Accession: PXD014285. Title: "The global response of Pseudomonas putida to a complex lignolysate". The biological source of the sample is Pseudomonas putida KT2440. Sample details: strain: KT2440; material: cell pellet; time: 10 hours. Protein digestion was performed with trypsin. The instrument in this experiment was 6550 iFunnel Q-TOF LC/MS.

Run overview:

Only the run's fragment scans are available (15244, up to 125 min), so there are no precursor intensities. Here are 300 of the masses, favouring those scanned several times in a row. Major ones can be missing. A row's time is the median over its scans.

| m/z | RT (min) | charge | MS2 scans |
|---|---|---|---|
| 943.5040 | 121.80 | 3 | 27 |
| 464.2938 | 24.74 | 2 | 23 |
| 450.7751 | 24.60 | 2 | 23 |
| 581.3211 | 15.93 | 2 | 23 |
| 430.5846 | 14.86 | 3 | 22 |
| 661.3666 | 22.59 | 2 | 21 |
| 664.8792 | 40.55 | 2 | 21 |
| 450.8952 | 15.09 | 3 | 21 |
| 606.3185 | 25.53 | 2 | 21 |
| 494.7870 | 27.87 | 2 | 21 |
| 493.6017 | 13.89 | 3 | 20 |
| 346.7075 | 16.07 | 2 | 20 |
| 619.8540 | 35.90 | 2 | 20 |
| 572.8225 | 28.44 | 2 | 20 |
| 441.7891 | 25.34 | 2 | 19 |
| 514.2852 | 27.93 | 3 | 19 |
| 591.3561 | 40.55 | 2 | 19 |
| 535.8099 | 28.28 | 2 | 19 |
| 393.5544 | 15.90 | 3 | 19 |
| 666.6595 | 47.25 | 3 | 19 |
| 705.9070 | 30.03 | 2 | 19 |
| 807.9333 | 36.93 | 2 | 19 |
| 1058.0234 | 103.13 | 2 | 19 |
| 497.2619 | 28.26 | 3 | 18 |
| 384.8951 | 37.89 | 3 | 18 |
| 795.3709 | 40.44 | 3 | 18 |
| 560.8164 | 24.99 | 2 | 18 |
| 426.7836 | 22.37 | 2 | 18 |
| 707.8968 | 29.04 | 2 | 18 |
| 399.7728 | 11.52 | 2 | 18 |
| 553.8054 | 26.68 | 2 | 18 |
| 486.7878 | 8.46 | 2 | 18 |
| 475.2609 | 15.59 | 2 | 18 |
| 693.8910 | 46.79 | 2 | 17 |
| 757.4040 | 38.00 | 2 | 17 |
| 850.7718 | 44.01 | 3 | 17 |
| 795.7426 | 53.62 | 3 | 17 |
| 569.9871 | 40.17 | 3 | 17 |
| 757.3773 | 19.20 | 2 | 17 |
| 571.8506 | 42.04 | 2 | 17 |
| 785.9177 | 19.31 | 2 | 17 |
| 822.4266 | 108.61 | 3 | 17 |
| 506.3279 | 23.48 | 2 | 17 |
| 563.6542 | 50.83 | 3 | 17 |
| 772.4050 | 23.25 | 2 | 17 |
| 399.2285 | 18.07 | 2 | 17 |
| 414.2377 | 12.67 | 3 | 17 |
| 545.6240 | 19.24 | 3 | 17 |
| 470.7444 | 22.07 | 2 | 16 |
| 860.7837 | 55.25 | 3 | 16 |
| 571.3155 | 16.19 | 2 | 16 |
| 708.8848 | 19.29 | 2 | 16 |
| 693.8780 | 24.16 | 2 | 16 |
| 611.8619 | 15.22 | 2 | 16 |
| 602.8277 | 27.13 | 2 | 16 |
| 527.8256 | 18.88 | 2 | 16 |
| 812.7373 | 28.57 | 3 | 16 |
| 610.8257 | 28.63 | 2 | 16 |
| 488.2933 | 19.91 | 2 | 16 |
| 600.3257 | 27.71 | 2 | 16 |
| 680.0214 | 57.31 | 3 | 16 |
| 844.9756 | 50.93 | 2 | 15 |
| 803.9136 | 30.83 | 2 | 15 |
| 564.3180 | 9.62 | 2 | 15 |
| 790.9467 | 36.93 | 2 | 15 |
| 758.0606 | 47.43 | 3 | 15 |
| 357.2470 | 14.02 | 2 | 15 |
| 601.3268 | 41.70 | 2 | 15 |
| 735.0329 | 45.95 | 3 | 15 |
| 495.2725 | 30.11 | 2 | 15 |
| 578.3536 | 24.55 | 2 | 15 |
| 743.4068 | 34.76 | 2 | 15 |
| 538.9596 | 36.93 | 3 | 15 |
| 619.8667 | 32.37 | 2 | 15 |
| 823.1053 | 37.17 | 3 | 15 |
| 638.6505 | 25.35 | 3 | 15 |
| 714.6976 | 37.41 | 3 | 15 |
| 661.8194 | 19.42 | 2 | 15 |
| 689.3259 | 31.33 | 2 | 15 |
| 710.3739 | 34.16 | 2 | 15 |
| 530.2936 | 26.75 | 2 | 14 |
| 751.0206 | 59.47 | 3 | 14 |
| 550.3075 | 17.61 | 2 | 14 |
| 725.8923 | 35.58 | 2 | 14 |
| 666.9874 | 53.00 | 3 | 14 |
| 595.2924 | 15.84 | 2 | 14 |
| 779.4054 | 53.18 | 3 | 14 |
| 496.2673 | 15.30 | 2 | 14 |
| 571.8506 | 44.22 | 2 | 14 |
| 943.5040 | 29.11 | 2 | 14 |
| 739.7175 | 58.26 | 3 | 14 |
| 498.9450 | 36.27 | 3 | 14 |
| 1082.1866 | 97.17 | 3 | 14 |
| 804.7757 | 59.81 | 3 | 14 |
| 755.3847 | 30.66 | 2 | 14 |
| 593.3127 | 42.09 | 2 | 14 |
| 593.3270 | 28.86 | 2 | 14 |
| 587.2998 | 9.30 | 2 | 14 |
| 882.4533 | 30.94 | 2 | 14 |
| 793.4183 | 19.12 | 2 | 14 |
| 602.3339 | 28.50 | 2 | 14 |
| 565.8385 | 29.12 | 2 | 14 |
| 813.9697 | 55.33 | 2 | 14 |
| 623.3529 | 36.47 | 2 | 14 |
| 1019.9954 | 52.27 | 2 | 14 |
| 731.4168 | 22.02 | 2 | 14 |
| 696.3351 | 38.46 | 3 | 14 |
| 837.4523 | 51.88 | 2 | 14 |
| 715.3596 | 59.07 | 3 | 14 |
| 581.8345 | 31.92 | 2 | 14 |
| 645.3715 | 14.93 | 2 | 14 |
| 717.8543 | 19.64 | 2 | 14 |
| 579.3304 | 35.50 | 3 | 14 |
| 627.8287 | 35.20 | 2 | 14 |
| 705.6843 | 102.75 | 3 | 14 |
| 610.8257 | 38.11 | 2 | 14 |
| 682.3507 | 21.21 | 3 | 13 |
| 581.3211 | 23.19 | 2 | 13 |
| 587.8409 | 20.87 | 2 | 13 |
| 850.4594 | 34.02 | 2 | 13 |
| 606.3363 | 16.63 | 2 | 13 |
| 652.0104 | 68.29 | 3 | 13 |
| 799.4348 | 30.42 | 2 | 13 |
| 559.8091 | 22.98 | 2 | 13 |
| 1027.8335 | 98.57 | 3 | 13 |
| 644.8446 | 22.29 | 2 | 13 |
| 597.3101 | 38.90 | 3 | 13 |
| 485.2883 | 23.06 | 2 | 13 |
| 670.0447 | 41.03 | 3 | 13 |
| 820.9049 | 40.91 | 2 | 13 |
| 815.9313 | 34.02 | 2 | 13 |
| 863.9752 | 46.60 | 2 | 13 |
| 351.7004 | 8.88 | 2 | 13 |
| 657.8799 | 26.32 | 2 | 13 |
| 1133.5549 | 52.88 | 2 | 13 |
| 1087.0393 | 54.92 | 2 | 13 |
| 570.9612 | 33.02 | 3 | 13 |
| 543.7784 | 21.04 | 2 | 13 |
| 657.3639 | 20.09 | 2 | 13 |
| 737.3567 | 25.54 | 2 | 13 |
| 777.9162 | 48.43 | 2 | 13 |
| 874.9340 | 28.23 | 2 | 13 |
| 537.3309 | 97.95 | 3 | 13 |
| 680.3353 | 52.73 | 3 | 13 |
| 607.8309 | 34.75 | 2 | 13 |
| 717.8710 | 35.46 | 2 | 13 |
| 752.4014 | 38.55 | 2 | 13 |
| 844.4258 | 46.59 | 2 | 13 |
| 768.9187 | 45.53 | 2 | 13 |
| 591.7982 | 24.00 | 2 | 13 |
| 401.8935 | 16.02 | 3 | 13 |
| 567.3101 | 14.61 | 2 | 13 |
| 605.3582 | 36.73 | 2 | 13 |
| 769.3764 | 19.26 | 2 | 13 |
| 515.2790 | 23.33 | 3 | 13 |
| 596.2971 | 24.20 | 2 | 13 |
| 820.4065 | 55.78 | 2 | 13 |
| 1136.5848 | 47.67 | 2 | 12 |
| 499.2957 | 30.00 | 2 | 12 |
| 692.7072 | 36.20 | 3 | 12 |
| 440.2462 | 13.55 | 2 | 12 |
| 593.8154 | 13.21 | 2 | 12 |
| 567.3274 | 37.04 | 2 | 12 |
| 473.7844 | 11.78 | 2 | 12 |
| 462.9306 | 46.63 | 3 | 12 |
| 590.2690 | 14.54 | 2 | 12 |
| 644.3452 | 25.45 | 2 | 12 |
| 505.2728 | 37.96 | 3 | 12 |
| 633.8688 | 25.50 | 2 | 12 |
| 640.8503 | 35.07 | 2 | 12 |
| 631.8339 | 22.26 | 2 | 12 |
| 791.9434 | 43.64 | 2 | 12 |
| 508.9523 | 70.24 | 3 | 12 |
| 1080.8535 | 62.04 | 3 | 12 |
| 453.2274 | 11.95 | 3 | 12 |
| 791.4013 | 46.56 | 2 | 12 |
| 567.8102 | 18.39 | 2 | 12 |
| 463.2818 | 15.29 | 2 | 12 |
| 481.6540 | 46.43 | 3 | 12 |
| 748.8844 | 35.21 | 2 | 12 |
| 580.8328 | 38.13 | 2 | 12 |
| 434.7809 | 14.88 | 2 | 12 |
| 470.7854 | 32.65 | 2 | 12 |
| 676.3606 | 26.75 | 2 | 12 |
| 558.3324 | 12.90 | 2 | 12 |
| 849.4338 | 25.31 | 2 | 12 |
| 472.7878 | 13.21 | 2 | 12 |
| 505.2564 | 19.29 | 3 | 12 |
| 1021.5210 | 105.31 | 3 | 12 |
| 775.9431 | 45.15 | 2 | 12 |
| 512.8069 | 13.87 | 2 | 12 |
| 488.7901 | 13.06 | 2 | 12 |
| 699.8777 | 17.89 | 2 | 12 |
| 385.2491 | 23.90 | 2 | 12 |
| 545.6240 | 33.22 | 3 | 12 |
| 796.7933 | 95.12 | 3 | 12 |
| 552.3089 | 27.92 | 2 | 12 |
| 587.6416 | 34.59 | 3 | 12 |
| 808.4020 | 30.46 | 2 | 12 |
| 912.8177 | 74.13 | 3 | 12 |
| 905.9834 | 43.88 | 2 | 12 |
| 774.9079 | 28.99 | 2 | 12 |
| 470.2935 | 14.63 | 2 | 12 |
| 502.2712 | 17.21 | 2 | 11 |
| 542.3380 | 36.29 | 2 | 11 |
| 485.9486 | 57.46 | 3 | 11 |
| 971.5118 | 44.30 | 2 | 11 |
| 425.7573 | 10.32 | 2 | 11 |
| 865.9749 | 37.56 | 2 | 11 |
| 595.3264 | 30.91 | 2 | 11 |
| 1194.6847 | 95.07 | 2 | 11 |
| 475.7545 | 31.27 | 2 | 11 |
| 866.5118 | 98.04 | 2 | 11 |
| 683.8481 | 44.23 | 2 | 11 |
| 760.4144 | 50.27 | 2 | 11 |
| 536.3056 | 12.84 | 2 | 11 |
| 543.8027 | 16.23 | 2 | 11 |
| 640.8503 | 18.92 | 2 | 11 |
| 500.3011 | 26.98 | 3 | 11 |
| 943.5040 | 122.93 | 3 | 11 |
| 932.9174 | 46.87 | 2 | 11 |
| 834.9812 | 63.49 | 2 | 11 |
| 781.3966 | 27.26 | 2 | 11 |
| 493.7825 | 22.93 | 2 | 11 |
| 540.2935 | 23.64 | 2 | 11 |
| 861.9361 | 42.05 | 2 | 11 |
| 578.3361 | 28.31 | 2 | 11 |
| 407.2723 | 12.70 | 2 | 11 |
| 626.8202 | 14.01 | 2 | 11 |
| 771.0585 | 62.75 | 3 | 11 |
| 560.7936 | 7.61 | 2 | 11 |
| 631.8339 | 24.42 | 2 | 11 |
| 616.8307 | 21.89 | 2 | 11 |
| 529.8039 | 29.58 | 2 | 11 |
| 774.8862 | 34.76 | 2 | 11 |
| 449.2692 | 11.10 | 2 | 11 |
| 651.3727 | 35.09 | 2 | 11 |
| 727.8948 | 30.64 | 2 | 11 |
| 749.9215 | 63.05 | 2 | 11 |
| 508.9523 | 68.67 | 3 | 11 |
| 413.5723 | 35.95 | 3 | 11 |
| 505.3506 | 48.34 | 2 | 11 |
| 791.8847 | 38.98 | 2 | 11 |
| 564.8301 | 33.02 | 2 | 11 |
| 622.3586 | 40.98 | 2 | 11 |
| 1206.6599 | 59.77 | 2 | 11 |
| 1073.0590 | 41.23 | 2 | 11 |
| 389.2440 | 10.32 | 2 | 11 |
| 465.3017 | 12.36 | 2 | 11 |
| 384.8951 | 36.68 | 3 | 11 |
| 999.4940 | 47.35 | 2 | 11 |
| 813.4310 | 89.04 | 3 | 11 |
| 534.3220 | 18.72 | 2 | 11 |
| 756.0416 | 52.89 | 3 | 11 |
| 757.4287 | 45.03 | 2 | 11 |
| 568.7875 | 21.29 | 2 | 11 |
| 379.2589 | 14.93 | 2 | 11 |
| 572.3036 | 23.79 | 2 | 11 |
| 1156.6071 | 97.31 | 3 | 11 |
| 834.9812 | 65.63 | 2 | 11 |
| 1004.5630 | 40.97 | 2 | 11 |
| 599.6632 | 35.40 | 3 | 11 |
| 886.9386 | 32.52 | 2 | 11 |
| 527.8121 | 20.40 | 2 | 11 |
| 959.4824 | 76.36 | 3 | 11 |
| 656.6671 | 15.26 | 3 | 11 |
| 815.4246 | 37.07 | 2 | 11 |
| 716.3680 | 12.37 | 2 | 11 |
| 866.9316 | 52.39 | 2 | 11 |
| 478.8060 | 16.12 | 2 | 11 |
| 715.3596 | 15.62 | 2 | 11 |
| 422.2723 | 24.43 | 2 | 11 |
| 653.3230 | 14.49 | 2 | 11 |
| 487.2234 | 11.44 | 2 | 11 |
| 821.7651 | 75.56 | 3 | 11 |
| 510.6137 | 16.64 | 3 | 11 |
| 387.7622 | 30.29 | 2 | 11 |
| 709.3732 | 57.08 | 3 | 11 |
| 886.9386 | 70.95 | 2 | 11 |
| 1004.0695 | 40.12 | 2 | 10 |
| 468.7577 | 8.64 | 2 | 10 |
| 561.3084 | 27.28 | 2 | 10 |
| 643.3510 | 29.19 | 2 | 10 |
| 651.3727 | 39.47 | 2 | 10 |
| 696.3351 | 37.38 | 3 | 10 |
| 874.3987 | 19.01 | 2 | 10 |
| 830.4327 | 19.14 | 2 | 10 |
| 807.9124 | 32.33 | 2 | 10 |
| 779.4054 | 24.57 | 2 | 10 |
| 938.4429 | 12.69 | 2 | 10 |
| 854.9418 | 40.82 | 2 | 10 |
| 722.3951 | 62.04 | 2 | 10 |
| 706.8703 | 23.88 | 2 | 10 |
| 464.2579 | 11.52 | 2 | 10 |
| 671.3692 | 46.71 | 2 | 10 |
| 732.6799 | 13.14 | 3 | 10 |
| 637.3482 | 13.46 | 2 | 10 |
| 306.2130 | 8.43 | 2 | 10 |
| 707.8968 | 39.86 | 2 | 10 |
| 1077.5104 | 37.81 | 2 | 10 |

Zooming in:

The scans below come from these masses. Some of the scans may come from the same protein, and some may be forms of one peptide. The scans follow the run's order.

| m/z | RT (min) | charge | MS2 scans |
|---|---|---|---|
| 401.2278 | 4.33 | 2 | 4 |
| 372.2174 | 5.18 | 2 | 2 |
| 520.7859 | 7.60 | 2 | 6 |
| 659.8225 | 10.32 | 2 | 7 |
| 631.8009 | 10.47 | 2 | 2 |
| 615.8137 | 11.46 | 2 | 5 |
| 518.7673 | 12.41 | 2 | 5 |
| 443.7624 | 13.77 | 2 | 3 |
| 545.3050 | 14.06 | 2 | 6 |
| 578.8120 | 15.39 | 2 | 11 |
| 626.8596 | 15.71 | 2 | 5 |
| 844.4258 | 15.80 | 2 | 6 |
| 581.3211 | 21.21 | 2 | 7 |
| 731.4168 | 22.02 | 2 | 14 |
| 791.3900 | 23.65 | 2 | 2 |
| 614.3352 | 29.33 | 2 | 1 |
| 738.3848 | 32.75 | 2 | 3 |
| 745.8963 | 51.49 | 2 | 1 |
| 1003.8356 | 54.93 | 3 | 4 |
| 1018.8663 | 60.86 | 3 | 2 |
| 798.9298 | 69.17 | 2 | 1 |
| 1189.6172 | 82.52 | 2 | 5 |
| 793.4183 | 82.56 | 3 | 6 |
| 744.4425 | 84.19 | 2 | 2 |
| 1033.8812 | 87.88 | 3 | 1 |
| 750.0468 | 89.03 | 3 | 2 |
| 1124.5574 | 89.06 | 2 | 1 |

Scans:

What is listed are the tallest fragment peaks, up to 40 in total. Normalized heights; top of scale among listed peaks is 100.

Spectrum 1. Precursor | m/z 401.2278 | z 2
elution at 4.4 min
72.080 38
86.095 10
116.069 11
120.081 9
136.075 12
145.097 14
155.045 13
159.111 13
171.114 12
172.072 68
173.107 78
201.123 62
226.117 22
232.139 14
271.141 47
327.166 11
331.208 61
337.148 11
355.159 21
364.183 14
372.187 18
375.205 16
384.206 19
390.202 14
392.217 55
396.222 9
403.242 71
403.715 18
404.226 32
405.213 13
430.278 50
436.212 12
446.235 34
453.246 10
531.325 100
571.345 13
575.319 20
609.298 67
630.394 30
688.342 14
Fragment assignments: 232.139 = y2, 331.208 = y3, 430.278 = y4, 531.325 = y5, 630.394 = y6, 172.072 = b2, 271.141 = b3, 372.187 = b4, 155.045 = b2-17, 355.159 = b4-17, 453.246 = b5-18, 201.123 = internal VT, 72.080 = immonium V
Candidate peptides:
- GNVTVVGR - almost certain

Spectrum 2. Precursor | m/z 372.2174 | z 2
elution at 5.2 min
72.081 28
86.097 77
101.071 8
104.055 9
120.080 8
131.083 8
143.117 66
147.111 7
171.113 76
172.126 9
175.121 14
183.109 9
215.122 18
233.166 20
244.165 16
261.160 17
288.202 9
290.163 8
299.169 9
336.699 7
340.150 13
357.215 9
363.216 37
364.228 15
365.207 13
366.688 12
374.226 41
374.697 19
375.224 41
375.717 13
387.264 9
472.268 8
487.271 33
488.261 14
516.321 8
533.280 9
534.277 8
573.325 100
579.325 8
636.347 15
Fragment assignments: 147.111 = y1, 244.165 = y2, 472.268 = y4, 573.325 = y5, 336.699 = y6^2, 171.113 = b2, 579.325 = b6-18, 143.117 = a2, 363.216 = p-18^2, 72.081 = immonium V, 86.097 = immonium L/I
Candidate peptides:
- AVTDLPK - highly likely

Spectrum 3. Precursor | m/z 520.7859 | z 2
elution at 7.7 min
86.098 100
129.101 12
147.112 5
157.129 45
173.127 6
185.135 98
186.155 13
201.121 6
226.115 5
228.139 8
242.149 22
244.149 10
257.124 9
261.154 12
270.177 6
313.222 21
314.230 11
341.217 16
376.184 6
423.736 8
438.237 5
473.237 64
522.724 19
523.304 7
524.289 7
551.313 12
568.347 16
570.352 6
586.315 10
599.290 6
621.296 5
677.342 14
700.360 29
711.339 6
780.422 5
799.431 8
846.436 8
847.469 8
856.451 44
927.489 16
Fragment assignments: 147.112 = y1, 261.154 = y2, 376.184 = y3, 473.237 = y4, 586.315 = y5, 700.360 = y6, 799.431 = y7, 856.451 = y8, 927.489 = y9, 242.149 = b3, 341.217 = b4, 568.347 = b6, 780.422 = b8, 129.101 = y1-18, 438.237 = b5-17, 551.313 = b6-17, 313.222 = a4, 86.098 = immonium L/I
Candidate peptides:
- IAGVNIPDNK - almost certain

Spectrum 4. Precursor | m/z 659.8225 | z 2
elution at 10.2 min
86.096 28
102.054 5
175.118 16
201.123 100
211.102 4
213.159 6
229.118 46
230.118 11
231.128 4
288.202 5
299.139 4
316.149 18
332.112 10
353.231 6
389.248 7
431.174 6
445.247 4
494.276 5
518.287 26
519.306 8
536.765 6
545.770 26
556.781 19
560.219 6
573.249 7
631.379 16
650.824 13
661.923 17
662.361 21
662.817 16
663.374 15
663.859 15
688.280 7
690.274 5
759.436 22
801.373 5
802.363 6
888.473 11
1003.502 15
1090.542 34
Fragment assignments: 175.118 = y1, 288.202 = y2, 389.248 = y3, 518.287 = y4, 631.379 = y5, 759.436 = y6, 888.473 = y7, 1003.502 = y8, 1090.542 = y9, 545.770 = y9^2, 229.118 = b2, 316.149 = b3, 431.174 = b4, 560.219 = b5, 688.280 = b6, 801.373 = b7, 536.765 = y9-18^2, 201.123 = a2, 650.824 = p-18^2, 86.096 = immonium L/I, 102.054 = immonium E
Candidate peptides:
- DLSDEQIETLR - almost certain

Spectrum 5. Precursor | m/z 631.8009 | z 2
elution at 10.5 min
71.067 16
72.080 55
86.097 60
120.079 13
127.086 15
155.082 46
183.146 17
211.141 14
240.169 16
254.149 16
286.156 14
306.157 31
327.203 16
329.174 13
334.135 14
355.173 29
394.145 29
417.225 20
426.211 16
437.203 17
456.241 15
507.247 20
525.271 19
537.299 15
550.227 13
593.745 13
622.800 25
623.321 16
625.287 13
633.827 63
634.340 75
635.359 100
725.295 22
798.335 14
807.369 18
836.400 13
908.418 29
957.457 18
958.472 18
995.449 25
Fragment assignments: 306.157 = y2, 550.227 = y4, 807.369 = y7, 908.418 = y8, 995.449 = y9, 155.082 = b2, 456.241 = b5, 957.457 = b10, 525.271 = b6-18, 127.086 = a2, 240.169 = a3, 622.800 = p-18^2, 86.097 = immonium L/I
Candidate peptides:
- GPLSTSGIEDMR - almost certain

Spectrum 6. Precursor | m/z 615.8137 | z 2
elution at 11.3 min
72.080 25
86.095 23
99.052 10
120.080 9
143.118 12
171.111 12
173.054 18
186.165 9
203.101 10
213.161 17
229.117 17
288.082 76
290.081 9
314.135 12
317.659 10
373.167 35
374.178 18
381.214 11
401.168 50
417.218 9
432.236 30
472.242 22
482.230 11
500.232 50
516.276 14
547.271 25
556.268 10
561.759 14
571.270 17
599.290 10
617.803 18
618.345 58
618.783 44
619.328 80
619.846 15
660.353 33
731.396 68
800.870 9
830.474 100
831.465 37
Fragment assignments: 547.271 = y5, 660.353 = y6, 731.396 = y7, 830.474 = y8, 173.054 = b2, 288.082 = b3, 401.168 = b4, 500.232 = b5, 571.270 = b6, 482.230 = b5-18, 472.242 = a5, 143.118 = internal VA-28, 171.111 = internal VA, 213.161 = internal IV, 229.117 = internal DI, 72.080 = immonium V, 86.095 = immonium L/I
Candidate peptides:
- N(deam)GDIVAIDGVEK - almost certain

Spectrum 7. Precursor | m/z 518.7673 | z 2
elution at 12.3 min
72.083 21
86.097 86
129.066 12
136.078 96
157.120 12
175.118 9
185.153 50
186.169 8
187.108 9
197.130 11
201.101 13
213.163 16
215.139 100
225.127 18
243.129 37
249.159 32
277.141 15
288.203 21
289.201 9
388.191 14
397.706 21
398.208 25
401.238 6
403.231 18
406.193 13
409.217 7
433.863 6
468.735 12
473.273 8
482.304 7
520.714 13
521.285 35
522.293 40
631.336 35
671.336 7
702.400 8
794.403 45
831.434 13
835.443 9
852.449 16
Fragment assignments: 175.118 = y1, 288.203 = y2, 403.231 = y3, 631.336 = y5, 794.403 = y6, 397.706 = y6^2, 243.129 = b2, 406.193 = b3, 225.127 = b2-18, 388.191 = b3-18, 215.139 = a2, 86.097 = immonium L/I, 136.078 = immonium Y
Candidate peptides:
- EIYIDDLR - almost certain

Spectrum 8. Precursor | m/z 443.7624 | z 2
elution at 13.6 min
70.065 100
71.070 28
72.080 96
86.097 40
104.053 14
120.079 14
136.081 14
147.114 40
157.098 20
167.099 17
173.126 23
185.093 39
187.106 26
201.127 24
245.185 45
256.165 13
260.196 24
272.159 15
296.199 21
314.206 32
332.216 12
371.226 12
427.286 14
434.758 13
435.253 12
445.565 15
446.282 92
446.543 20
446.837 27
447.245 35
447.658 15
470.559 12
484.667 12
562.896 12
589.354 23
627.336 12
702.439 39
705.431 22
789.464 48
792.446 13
Fragment assignments: 147.114 = y1, 260.196 = y2, 589.354 = y5, 702.439 = y6, 789.464 = y7, 185.093 = b2, 627.336 = b6, 371.226 = y3-18, 157.098 = a2, 434.758 = p-18^2, 435.253 = p-17^2, 296.199 = internal LSI-18, 314.206 = internal LSI, 70.065 = immonium P, 86.097 = immonium L/I
Candidate peptides:
- PSLSIELK - almost certain

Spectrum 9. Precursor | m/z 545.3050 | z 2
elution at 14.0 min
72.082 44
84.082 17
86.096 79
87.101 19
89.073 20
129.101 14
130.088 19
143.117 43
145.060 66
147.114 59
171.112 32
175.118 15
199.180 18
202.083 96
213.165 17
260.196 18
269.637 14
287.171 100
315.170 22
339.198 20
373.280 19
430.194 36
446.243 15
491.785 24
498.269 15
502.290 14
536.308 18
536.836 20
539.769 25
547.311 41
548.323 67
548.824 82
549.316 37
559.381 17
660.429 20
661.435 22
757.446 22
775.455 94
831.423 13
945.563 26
Fragment assignments: 147.114 = y1, 260.196 = y2, 373.280 = y3, 559.381 = y5, 660.429 = y6, 775.455 = y7, 945.563 = y9, 145.060 = b2, 202.083 = b3, 315.170 = b4, 430.194 = b5, 129.101 = y1-18, 130.088 = y1-17, 757.446 = y7-18, 287.171 = a4, 536.308 = p-18^2, 143.117 = internal GL-28, 171.112 = internal GL, 72.082 = immonium V, 84.082 = immonium K-17, 86.096 = immonium L/I, 87.101 = immonium L/I M+1
Candidate peptides:
- SGGLDTSVILK - almost certain

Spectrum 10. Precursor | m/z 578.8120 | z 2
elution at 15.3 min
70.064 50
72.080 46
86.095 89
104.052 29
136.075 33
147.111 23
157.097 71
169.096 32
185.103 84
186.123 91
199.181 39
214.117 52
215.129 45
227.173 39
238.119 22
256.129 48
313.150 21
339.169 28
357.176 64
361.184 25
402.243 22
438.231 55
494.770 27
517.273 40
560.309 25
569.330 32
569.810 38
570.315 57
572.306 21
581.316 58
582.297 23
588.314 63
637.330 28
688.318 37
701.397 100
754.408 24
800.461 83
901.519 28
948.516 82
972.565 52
Fragment assignments: 402.243 = y3, 517.273 = y4, 588.314 = y5, 701.397 = y6, 800.461 = y7, 901.519 = y8, 972.565 = y9, 256.129 = b3, 357.176 = b4, 569.330 = b6, 238.119 = b3-18, 339.169 = b4-18, 438.231 = b5-18, 157.097 = a2, 569.810 = p-18^2, 570.315 = p-17^2, 169.096 = internal PA, 70.064 = immonium P, 72.080 = immonium V, 86.095 = immonium L/I
Candidate peptides:
- SPATVLADLNR - almost certain

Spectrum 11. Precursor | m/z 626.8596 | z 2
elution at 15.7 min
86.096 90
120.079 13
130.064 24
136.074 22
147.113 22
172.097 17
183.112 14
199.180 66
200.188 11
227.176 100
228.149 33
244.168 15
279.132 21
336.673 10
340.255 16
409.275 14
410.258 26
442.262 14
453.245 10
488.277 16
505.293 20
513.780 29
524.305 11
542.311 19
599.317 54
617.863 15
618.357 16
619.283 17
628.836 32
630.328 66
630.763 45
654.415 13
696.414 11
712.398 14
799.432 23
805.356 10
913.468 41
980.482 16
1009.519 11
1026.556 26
Fragment assignments: 147.113 = y1, 244.168 = y2, 599.317 = y6, 712.398 = y7, 799.432 = y8, 913.468 = y9, 1026.556 = y10, 513.780 = y10^2, 227.176 = b2, 340.255 = b3, 654.415 = b6, 1009.519 = y10-17, 524.305 = b5-17, 199.180 = a2, 617.863 = p-18^2, 618.357 = p-17^2, 86.096 = immonium L/I
Candidate peptides:
- LLLNSIGPNSPK - almost certain

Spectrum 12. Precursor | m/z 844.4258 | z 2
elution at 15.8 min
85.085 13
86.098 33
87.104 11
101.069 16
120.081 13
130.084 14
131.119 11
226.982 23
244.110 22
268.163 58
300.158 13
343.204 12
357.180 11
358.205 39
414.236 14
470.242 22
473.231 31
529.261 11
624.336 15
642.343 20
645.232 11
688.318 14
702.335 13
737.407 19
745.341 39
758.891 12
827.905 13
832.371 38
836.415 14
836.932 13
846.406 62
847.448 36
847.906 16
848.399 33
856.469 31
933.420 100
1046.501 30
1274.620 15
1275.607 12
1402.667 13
Fragment assignments: 358.205 = y3, 473.231 = y4, 688.318 = y6, 745.341 = y7, 832.371 = y8, 933.420 = y9, 1046.501 = y10, 1274.620 = y12, 1402.667 = y13, 529.261 = b5, 642.343 = b6, 856.469 = b8, 130.084 = y1-17, 268.163 = b3-18, 737.407 = b7-18, 101.069 = immonium Q
Candidate peptides:
- ATIQDLITSGSQDPNK - almost certain

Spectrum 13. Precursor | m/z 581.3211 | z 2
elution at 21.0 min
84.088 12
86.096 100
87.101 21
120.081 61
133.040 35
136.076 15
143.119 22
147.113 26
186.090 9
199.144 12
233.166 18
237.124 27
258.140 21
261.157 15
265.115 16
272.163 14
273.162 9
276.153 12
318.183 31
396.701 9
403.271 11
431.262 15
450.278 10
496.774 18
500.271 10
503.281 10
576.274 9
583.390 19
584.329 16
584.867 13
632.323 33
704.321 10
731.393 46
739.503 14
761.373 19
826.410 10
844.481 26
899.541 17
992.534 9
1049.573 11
Fragment assignments: 147.113 = y1, 276.153 = y2, 503.281 = y4, 632.323 = y5, 731.393 = y6, 844.481 = y7, 318.183 = b3, 431.262 = b4, 143.119 = a2, 403.271 = a4, 233.166 = internal FL-28, 261.157 = internal FL, 86.096 = immonium L/I, 120.081 = immonium F, 87.101 = immonium L/I M+1
Candidate peptides:
- LGFLVEQVEK - highly likely

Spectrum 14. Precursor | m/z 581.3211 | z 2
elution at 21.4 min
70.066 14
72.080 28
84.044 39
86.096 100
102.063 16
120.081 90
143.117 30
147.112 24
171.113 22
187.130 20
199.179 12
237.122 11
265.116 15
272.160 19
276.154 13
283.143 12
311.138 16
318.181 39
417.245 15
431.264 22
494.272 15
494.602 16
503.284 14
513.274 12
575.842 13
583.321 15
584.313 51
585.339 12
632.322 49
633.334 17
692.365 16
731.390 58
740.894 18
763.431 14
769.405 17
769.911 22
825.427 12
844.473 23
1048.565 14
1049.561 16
The same precursor as scan 13 and at about the same time. Shared peaks include that scan's b3, b4, y1, y2, y4, y5, y6 and y7.
Fragment assignments: 147.112 = y1, 276.154 = y2, 503.284 = y4, 632.322 = y5, 731.390 = y6, 844.473 = y7, 1048.565 = y9, 171.113 = b2, 318.181 = b3, 431.264 = b4, 143.117 = a2, 417.245 = internal GFLV, 72.080 = immonium V, 84.044 = immonium E-18, 86.096 = immonium L/I, 120.081 = immonium F, 1049.561 = y9 M+1
Candidate peptides:
- LGFLVEQVEK - highly likely

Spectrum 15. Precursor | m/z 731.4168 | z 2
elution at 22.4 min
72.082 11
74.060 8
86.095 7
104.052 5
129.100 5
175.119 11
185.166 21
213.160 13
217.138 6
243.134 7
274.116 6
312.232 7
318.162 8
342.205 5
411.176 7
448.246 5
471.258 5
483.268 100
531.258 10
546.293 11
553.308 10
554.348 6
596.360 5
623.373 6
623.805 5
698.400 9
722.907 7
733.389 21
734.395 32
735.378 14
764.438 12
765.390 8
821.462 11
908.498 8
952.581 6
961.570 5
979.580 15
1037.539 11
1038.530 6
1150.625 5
Fragment assignments: 175.119 = y1, 483.268 = y4, 596.360 = y5, 764.438 = y7, 821.462 = y8, 908.498 = y9, 1037.539 = y10, 1150.625 = y11, 213.160 = b2, 312.232 = b3, 554.348 = b5, 698.400 = b7, 979.580 = b10, 623.373 = b6-18, 961.570 = b10-18, 185.166 = a2, 722.907 = p-17^2, 243.134 = internal LE, 342.205 = internal VLE, 72.082 = immonium V, 86.095 = immonium L/I
Candidate peptides:
- VLVLESGPAIPPNR - almost certain

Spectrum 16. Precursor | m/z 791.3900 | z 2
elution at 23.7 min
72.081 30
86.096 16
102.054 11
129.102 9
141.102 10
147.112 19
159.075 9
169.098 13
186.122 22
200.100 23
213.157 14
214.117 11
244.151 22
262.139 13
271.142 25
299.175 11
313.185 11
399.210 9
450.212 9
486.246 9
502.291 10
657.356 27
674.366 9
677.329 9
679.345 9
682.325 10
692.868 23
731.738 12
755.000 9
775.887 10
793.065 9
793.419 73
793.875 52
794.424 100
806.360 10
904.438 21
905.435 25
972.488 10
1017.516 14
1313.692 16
Fragment assignments: none made
Candidate peptides: unassigned

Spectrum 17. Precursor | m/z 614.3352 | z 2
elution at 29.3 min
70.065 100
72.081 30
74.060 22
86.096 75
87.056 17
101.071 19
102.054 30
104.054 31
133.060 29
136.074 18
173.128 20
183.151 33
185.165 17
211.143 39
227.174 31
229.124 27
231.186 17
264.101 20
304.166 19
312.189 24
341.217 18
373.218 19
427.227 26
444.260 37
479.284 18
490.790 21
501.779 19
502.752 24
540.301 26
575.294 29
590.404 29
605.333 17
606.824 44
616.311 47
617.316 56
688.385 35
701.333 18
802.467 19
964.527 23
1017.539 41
Fragment assignments: 373.218 = y3, 444.260 = y4, 575.294 = y5, 688.385 = y6, 1017.539 = y9, 211.143 = b2, 312.189 = b3, 427.227 = b4, 540.301 = b5, 183.151 = a2, 605.333 = p-18^2, 227.174 = internal LL, 70.065 = immonium P, 74.060 = immonium T, 86.096 = immonium L/I, 104.054 = immonium M
Candidate peptides:
- PLTDLLMAPTR - almost certain

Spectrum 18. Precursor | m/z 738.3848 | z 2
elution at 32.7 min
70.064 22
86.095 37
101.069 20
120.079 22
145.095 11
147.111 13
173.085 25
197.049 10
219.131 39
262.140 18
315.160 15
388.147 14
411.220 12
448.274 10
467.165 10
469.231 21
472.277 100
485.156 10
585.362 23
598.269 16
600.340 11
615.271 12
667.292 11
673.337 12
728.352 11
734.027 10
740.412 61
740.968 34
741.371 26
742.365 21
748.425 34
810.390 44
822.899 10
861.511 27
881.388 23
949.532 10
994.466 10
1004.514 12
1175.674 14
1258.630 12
Fragment assignments: 147.111 = y1, 262.140 = y2, 472.277 = y4, 585.362 = y5, 748.425 = y6, 861.511 = y7, 1175.674 = y10, 388.147 = b4, 615.271 = b6, 728.352 = b7, 1004.514 = b9, 70.064 = immonium P, 86.095 = immonium L/I
Candidate peptides:
- DGQSNLLYLPLDK - almost certain

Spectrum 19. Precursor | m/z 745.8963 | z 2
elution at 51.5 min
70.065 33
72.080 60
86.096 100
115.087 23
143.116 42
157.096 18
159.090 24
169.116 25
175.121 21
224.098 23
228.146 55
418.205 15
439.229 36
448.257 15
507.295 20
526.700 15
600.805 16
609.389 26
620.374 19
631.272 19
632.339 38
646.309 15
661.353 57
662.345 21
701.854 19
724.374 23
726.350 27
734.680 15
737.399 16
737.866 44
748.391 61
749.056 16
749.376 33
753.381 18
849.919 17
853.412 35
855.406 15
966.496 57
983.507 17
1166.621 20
Fragment assignments: 175.121 = y1, 439.229 = y3, 724.374 = y5, 853.412 = y6, 966.496 = y7, 1166.621 = y9, 632.339 = y10^2, 418.205 = y6-18^2, 507.295 = b6-18, 620.374 = b7-18, 143.116 = a2, 737.399 = p-17^2, 70.065 = immonium P, 72.080 = immonium V, 86.096 = immonium L/I, 159.090 = immonium W
Candidate peptides:
- GLGPSLIEWVTYR - almost certain

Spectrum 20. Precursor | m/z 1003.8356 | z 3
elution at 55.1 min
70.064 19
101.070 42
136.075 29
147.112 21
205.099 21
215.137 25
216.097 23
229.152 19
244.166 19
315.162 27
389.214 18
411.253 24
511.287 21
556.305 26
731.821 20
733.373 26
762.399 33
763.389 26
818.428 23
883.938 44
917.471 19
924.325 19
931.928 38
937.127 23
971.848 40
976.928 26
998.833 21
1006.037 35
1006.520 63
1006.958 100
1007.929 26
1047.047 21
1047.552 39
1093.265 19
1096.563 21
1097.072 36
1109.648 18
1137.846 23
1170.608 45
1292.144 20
Fragment assignments: 733.373 = y7, 762.399 = y14^2, 883.938 = y16^2, 1047.047 = y19^2, 1096.563 = y20^2, 315.162 = b3, 556.305 = b5, 917.471 = b8, 70.064 = immonium P, 101.070 = immonium Q, 1047.552 = y19^2 M+1, 1097.072 = y20^2 M+1
Candidate peptides:
- ISNLQDFVLNVDQPEVSLQHATDSALR - highly likely

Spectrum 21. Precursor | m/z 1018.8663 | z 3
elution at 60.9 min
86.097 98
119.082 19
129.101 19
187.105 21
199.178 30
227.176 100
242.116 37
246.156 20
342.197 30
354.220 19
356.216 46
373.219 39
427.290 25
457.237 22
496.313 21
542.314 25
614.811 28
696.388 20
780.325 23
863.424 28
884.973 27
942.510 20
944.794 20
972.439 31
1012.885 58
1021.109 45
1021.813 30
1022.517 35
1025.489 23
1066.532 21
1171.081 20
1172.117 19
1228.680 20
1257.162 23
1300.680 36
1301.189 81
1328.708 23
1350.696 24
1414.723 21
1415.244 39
Fragment assignments: 373.219 = y3, 884.973 = y16^2, 1257.162 = y23^2, 1300.680 = y24^2, 227.176 = b2, 356.216 = b3, 542.314 = b5, 942.510 = b9, 1414.723 = b13, 696.388 = b7-18, 199.178 = a2, 1012.885 = p-18^3, 457.237 = internal NTQL, 86.097 = immonium L/I, 1301.189 = y24^2 M+1
Candidate peptides:
- ILEVSATDIENTQLDGKPLTDLLMAPTR - highly likely

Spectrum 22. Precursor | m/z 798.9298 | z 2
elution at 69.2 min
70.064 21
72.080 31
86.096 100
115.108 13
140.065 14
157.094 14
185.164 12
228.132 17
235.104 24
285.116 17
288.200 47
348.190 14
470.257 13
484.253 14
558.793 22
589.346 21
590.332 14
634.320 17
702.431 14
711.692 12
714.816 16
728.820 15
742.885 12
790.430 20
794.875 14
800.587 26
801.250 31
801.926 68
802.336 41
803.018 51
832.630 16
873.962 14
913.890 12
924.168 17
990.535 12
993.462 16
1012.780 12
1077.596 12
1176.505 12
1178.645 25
Fragment assignments: 288.200 = y2, 1077.596 = y9, 1178.645 = y10, 235.104 = b2, 348.190 = b3, 990.535 = b9-18, 790.430 = p-17^2, 72.080 = immonium V, 86.096 = immonium L/I
Candidate peptides:
- FSIATFDLIVSDLR - highly likely

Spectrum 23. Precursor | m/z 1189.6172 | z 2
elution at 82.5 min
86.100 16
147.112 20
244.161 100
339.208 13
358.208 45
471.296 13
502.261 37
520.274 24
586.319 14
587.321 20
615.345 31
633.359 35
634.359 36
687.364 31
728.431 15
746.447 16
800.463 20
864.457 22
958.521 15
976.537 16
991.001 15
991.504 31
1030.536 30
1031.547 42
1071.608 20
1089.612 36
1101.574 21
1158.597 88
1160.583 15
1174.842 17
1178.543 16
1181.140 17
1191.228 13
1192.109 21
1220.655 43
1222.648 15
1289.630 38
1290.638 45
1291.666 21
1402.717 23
Fragment assignments: 147.112 = y1, 244.161 = y2, 358.208 = y3, 471.296 = y4, 586.319 = y5, 687.364 = y6, 1030.536 = y9, 1101.574 = y10, 1158.597 = y11, 1289.630 = y12, 1402.717 = y13, 520.274 = b5, 633.359 = b6, 746.447 = b7, 976.537 = b9, 1089.612 = b10, 1220.655 = b11, 502.261 = b5-18, 615.345 = b6-18, 728.431 = b7-18, 958.521 = b9-18, 1071.608 = b10-18, 1290.638 = y12 M+1
Candidate peptides:
- LAATYIITELMGATELTDLNPK - almost certain

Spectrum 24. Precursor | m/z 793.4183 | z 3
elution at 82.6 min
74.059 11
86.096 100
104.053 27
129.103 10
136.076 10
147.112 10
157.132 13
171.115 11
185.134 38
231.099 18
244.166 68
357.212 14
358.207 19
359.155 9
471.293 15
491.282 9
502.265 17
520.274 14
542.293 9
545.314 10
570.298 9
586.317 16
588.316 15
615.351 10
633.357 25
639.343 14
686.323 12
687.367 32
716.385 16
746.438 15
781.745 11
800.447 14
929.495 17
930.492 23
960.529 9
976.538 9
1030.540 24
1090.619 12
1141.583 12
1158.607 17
The same neutral mass as scan 23, in a different charge state and at about the same time. Shared peaks include that scan's y1, y2, y3, y4, y5, y6, y9 and y11.
Fragment assignments: 147.112 = y1, 74.059 = y1^2, 244.166 = y2, 358.207 = y3, 471.293 = y4, 586.317 = y5, 687.367 = y6, 800.447 = y7, 929.495 = y8, 1030.540 = y9, 1158.607 = y11, 357.212 = b4, 520.274 = b5, 633.357 = b6, 746.438 = b7, 976.538 = b9, 129.103 = y1-18, 542.293 = y10-18^2, 1141.583 = y11-17, 502.265 = b5-18, 615.351 = b6-18, 157.132 = a2, 359.155 = internal GATE, 491.282 = internal TYII, 86.096 = immonium L/I, 104.053 = immonium M, 136.076 = immonium Y
Candidate peptides:
- LAATYIITELMGATELTDLNPK - almost certain

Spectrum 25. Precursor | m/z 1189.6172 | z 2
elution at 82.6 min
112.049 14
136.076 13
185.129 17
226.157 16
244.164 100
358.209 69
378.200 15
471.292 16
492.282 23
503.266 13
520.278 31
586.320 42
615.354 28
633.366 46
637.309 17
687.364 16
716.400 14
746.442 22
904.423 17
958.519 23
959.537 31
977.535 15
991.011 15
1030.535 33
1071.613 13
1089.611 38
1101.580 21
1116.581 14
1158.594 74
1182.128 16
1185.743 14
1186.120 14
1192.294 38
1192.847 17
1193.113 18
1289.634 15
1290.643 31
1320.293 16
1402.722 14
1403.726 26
The same precursor as scan 23 and at about the same time. The peaks in common include that scan's y4, y5, y6, y9, y10, y11, y12 and y13.
Fragment assignments: 244.164 = y2, 358.209 = y3, 471.292 = y4, 586.320 = y5, 687.364 = y6, 1030.535 = y9, 1101.580 = y10, 1158.594 = y11, 1289.634 = y12, 1402.722 = y13, 185.129 = b2, 520.278 = b5, 633.366 = b6, 746.442 = b7, 1089.611 = b10, 615.354 = b6-18, 958.519 = b9-18, 1071.613 = b10-18, 492.282 = a5, 378.200 = internal TYI, 136.076 = immonium Y
Candidate peptides:
- LAATYIITELMGATELTDLNPK - almost certain

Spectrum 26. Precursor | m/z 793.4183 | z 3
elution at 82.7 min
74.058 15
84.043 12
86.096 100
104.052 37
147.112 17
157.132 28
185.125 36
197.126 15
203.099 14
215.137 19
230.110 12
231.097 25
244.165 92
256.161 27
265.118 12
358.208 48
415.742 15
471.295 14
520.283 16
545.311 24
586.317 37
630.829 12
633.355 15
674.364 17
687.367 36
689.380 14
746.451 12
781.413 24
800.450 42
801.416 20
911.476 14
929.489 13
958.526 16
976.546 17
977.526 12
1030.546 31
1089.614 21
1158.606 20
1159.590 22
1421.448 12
Same precursor as scan 24 and at about the same time. Recurring here: that scan's y3, y4, y5, y6, y7, y8, y9 and y11.
Fragment assignments: 147.112 = y1, 244.165 = y2, 358.208 = y3, 471.295 = y4, 586.317 = y5, 687.367 = y6, 800.450 = y7, 929.489 = y8, 1030.546 = y9, 1158.606 = y11, 185.125 = b2, 256.161 = b3, 520.283 = b5, 633.355 = b6, 746.451 = b7, 976.546 = b9, 1089.614 = b10, 911.476 = y8-18, 958.526 = b9-18, 157.132 = a2, 197.126 = internal IT-18, 215.137 = internal IT, 231.097 = internal TE, 265.118 = internal TY, 84.043 = immonium E-18, 86.096 = immonium L/I, 104.052 = immonium M
Candidate peptides:
- LAATYIITELMGATELTDLNPK - almost certain

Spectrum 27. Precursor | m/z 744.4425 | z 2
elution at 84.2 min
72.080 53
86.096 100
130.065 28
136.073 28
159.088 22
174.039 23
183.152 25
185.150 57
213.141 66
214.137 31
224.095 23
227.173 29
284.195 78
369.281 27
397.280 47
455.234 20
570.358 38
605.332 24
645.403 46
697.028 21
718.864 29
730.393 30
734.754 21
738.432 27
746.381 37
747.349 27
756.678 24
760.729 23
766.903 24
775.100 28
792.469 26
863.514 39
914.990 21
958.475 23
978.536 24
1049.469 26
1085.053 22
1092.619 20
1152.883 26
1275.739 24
Fragment assignments: 645.403 = y5, 792.469 = y6, 863.514 = y7, 978.536 = y8, 1275.739 = y11, 284.195 = b3, 397.280 = b4, 369.281 = a4, 72.080 = immonium V, 86.096 = immonium L/I
Candidate peptides:
- VLAILDAFPLFLR - almost certain

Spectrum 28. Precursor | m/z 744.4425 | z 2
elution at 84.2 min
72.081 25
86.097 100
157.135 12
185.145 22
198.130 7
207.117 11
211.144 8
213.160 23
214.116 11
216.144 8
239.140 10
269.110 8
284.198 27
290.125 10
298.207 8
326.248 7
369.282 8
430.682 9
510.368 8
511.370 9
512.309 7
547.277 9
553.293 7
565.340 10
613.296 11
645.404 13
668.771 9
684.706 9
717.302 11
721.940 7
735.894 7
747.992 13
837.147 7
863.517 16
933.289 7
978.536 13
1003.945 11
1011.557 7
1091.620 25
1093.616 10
Same precursor as scan 27 and at about the same time. Recurring here: that scan's b3, y5, y7 and y8.
Fragment assignments: 645.404 = y5, 863.517 = y7, 978.536 = y8, 1091.620 = y9, 213.160 = b2, 284.198 = b3, 510.368 = b5, 211.144 = internal PL, 72.081 = immonium V, 86.097 = immonium L/I
Candidate peptides:
- VLAILDAFPLFLR - almost certain

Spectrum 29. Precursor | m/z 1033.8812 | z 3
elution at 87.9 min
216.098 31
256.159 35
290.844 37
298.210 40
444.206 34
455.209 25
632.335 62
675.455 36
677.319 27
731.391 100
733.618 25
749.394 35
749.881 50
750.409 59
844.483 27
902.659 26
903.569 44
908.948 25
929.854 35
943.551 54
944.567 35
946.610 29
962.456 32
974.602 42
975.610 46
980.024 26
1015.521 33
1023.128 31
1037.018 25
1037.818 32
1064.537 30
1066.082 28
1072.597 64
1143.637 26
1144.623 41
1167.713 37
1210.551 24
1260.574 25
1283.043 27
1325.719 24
Fragment assignments: 632.335 = y5, 731.391 = y6, 844.483 = y7, 943.551 = y8, 1072.597 = y9, 1143.637 = y10, 749.394 = y14^2, 675.455 = b6, 903.569 = b8, 974.602 = b9, 946.610 = a9, 975.610 = b9 M+1
Candidate peptides:
- VLLHLVDIAPLDESSPADAAEVIVNELTR - highly likely

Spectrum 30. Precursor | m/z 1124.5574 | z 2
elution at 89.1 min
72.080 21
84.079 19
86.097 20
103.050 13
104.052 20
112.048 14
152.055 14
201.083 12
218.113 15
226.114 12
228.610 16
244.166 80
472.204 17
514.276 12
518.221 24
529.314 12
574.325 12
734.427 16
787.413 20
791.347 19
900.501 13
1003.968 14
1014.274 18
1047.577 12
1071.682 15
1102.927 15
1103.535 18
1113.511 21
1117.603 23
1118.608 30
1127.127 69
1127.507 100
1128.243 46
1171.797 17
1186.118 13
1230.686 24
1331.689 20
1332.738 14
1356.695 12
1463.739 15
Fragment assignments: 244.166 = y2, 529.314 = y4, 1117.603 = y9, 1230.686 = y10, 518.221 = b5, 1113.511 = b11-18, 72.080 = immonium V, 86.097 = immonium L/I, 104.052 = immonium M, 1118.608 = y9 M+1
Candidate peptides:
- VSMAEAEAQTIAFLEQWVPK - highly likely

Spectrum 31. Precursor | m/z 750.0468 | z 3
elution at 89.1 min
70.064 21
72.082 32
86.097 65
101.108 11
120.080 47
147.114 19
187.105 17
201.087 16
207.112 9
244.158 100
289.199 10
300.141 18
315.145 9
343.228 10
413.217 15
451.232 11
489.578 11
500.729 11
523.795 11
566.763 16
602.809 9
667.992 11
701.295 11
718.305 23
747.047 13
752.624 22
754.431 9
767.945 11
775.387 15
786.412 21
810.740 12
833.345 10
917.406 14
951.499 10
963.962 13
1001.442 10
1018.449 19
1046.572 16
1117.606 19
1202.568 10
Fragment assignments: 147.114 = y1, 343.228 = y3, 786.412 = y6, 1046.572 = y8, 523.795 = y8^2, 1117.606 = y9, 187.105 = b2, 718.305 = b7, 917.406 = b9, 1018.449 = b10, 1202.568 = b12, 300.141 = b3-18, 1001.442 = b10-17, 201.087 = internal AE, 315.145 = internal QW, 70.064 = immonium P, 72.082 = immonium V, 86.097 = immonium L/I, 101.108 = immonium K, 120.080 = immonium F
Candidate peptides:
- VSMAEAEAQTIAFLEQWVPK - highly likely

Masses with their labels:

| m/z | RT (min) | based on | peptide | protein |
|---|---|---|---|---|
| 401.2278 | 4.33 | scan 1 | GNVTVVGR | argG |
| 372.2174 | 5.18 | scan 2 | AVTDLPK | rpsH |
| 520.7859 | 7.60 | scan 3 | IAGVNIPDNK | rpsM |
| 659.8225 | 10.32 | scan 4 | DLSDEQIETLR | rpsM |
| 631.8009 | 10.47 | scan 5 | GPLSTSGIEDMR | Dehydrogenase subunit (Q88MB3) |
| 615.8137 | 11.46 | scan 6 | N(deam)GDIVAIDGVEK | argG |
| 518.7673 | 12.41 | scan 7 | EIYIDDLR | argG |
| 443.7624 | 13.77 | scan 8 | PSLSIELK | rpsH |
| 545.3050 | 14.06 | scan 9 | SGGLDTSVILK | argG |
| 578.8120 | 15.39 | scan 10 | SPATVLADLNR | argG |
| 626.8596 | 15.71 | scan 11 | LLLNSIGPNSPK | Dehydrogenase subunit (Q88MB3) |
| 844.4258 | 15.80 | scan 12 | ATIQDLITSGSQDPNK | Dehydrogenase subunit (Q88MB3) |
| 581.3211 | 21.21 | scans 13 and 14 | LGFLVEQVEK | Dehydrogenase subunit (Q88MB3) |
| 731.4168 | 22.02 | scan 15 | VLVLESGPAIPPNR | Dehydrogenase subunit (Q88MB3) |
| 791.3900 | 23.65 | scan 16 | unlabelled | - |
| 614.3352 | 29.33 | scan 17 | PLTDLLMAPTR | purM |
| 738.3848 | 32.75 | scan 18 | DGQSNLLYLPLDK | hflK |
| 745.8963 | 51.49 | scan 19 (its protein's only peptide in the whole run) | GLGPSLIEWVTYR | bkdA1 (rests on one peptide) |
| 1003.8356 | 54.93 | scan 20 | ISNLQDFVLNVDQPEVSLQHATDSALR | hflK |
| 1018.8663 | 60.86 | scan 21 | ILEVSATDIENTQLDGKPLTDLLMAPTR | purM |
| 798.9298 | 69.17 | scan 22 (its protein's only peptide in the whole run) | FSIATFDLIVSDLR | Alginate biosynthesis transcriptional regulatory protein AlgB (Q88DX2) (rests on one peptide) |
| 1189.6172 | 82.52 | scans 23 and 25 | LAATYIITELMGATELTDLNPK | Dehydrogenase subunit (Q88MB3) |
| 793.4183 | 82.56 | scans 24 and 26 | LAATYIITELMGATELTDLNPK | Dehydrogenase subunit (Q88MB3) |
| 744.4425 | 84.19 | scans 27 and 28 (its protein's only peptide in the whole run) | VLAILDAFPLFLR | CHAD domain-containing protein (Q88KI3) (rests on one peptide) |
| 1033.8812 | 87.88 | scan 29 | VLLHLVDIAPLDESSPADAAEVIVNELTR | obg |
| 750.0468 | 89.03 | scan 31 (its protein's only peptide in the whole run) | VSMAEAEAQTIAFLEQWVPK | orn (rests on one peptide) |
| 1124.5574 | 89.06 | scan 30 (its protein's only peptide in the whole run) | VSMAEAEAQTIAFLEQWVPK | orn (rests on one peptide) |

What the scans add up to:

- Scans 1, 6, 7, 9 and 10: 5 peptides of Argininosuccinate synthase (argG, P59604). These scans cover residues 12-22, 59-66, 228-250 and 350-357 of its 405 residues.
- Scans 2 and 8: 2 peptides of Small ribosomal subunit protein uS8 (rpsH, Q88QM1). These scans cover residues 57-64 and 88-94 of its 130 residues.
- Scans 3 and 4: 2 peptides of Small ribosomal subunit protein uS13 (rpsM, Q88QL3). These scans cover residues 4-13 and 47-57 of its 118 residues.
- Scans 5, 11, 12, 13, 14, 15, 23, 24, 25 and 26: 6 peptides of Dehydrogenase subunit (PP_1661, Q88MB3). These scans cover residues 37-50, 86-101, 339-350, 386-397, 466-475 and 518-539 of its 752 residues.
- Scans 17 and 21: 2 peptides of Phosphoribosylformylglycinamidine cyclo-ligase (purM, Q88MA9). These scans cover residues 200-227 of its 352 residues.
- Scans 18 and 20: 2 peptides of Protein HflK (hflK, Q88DD5). These scans cover residues 170-196 and 350-362 of its 405 residues.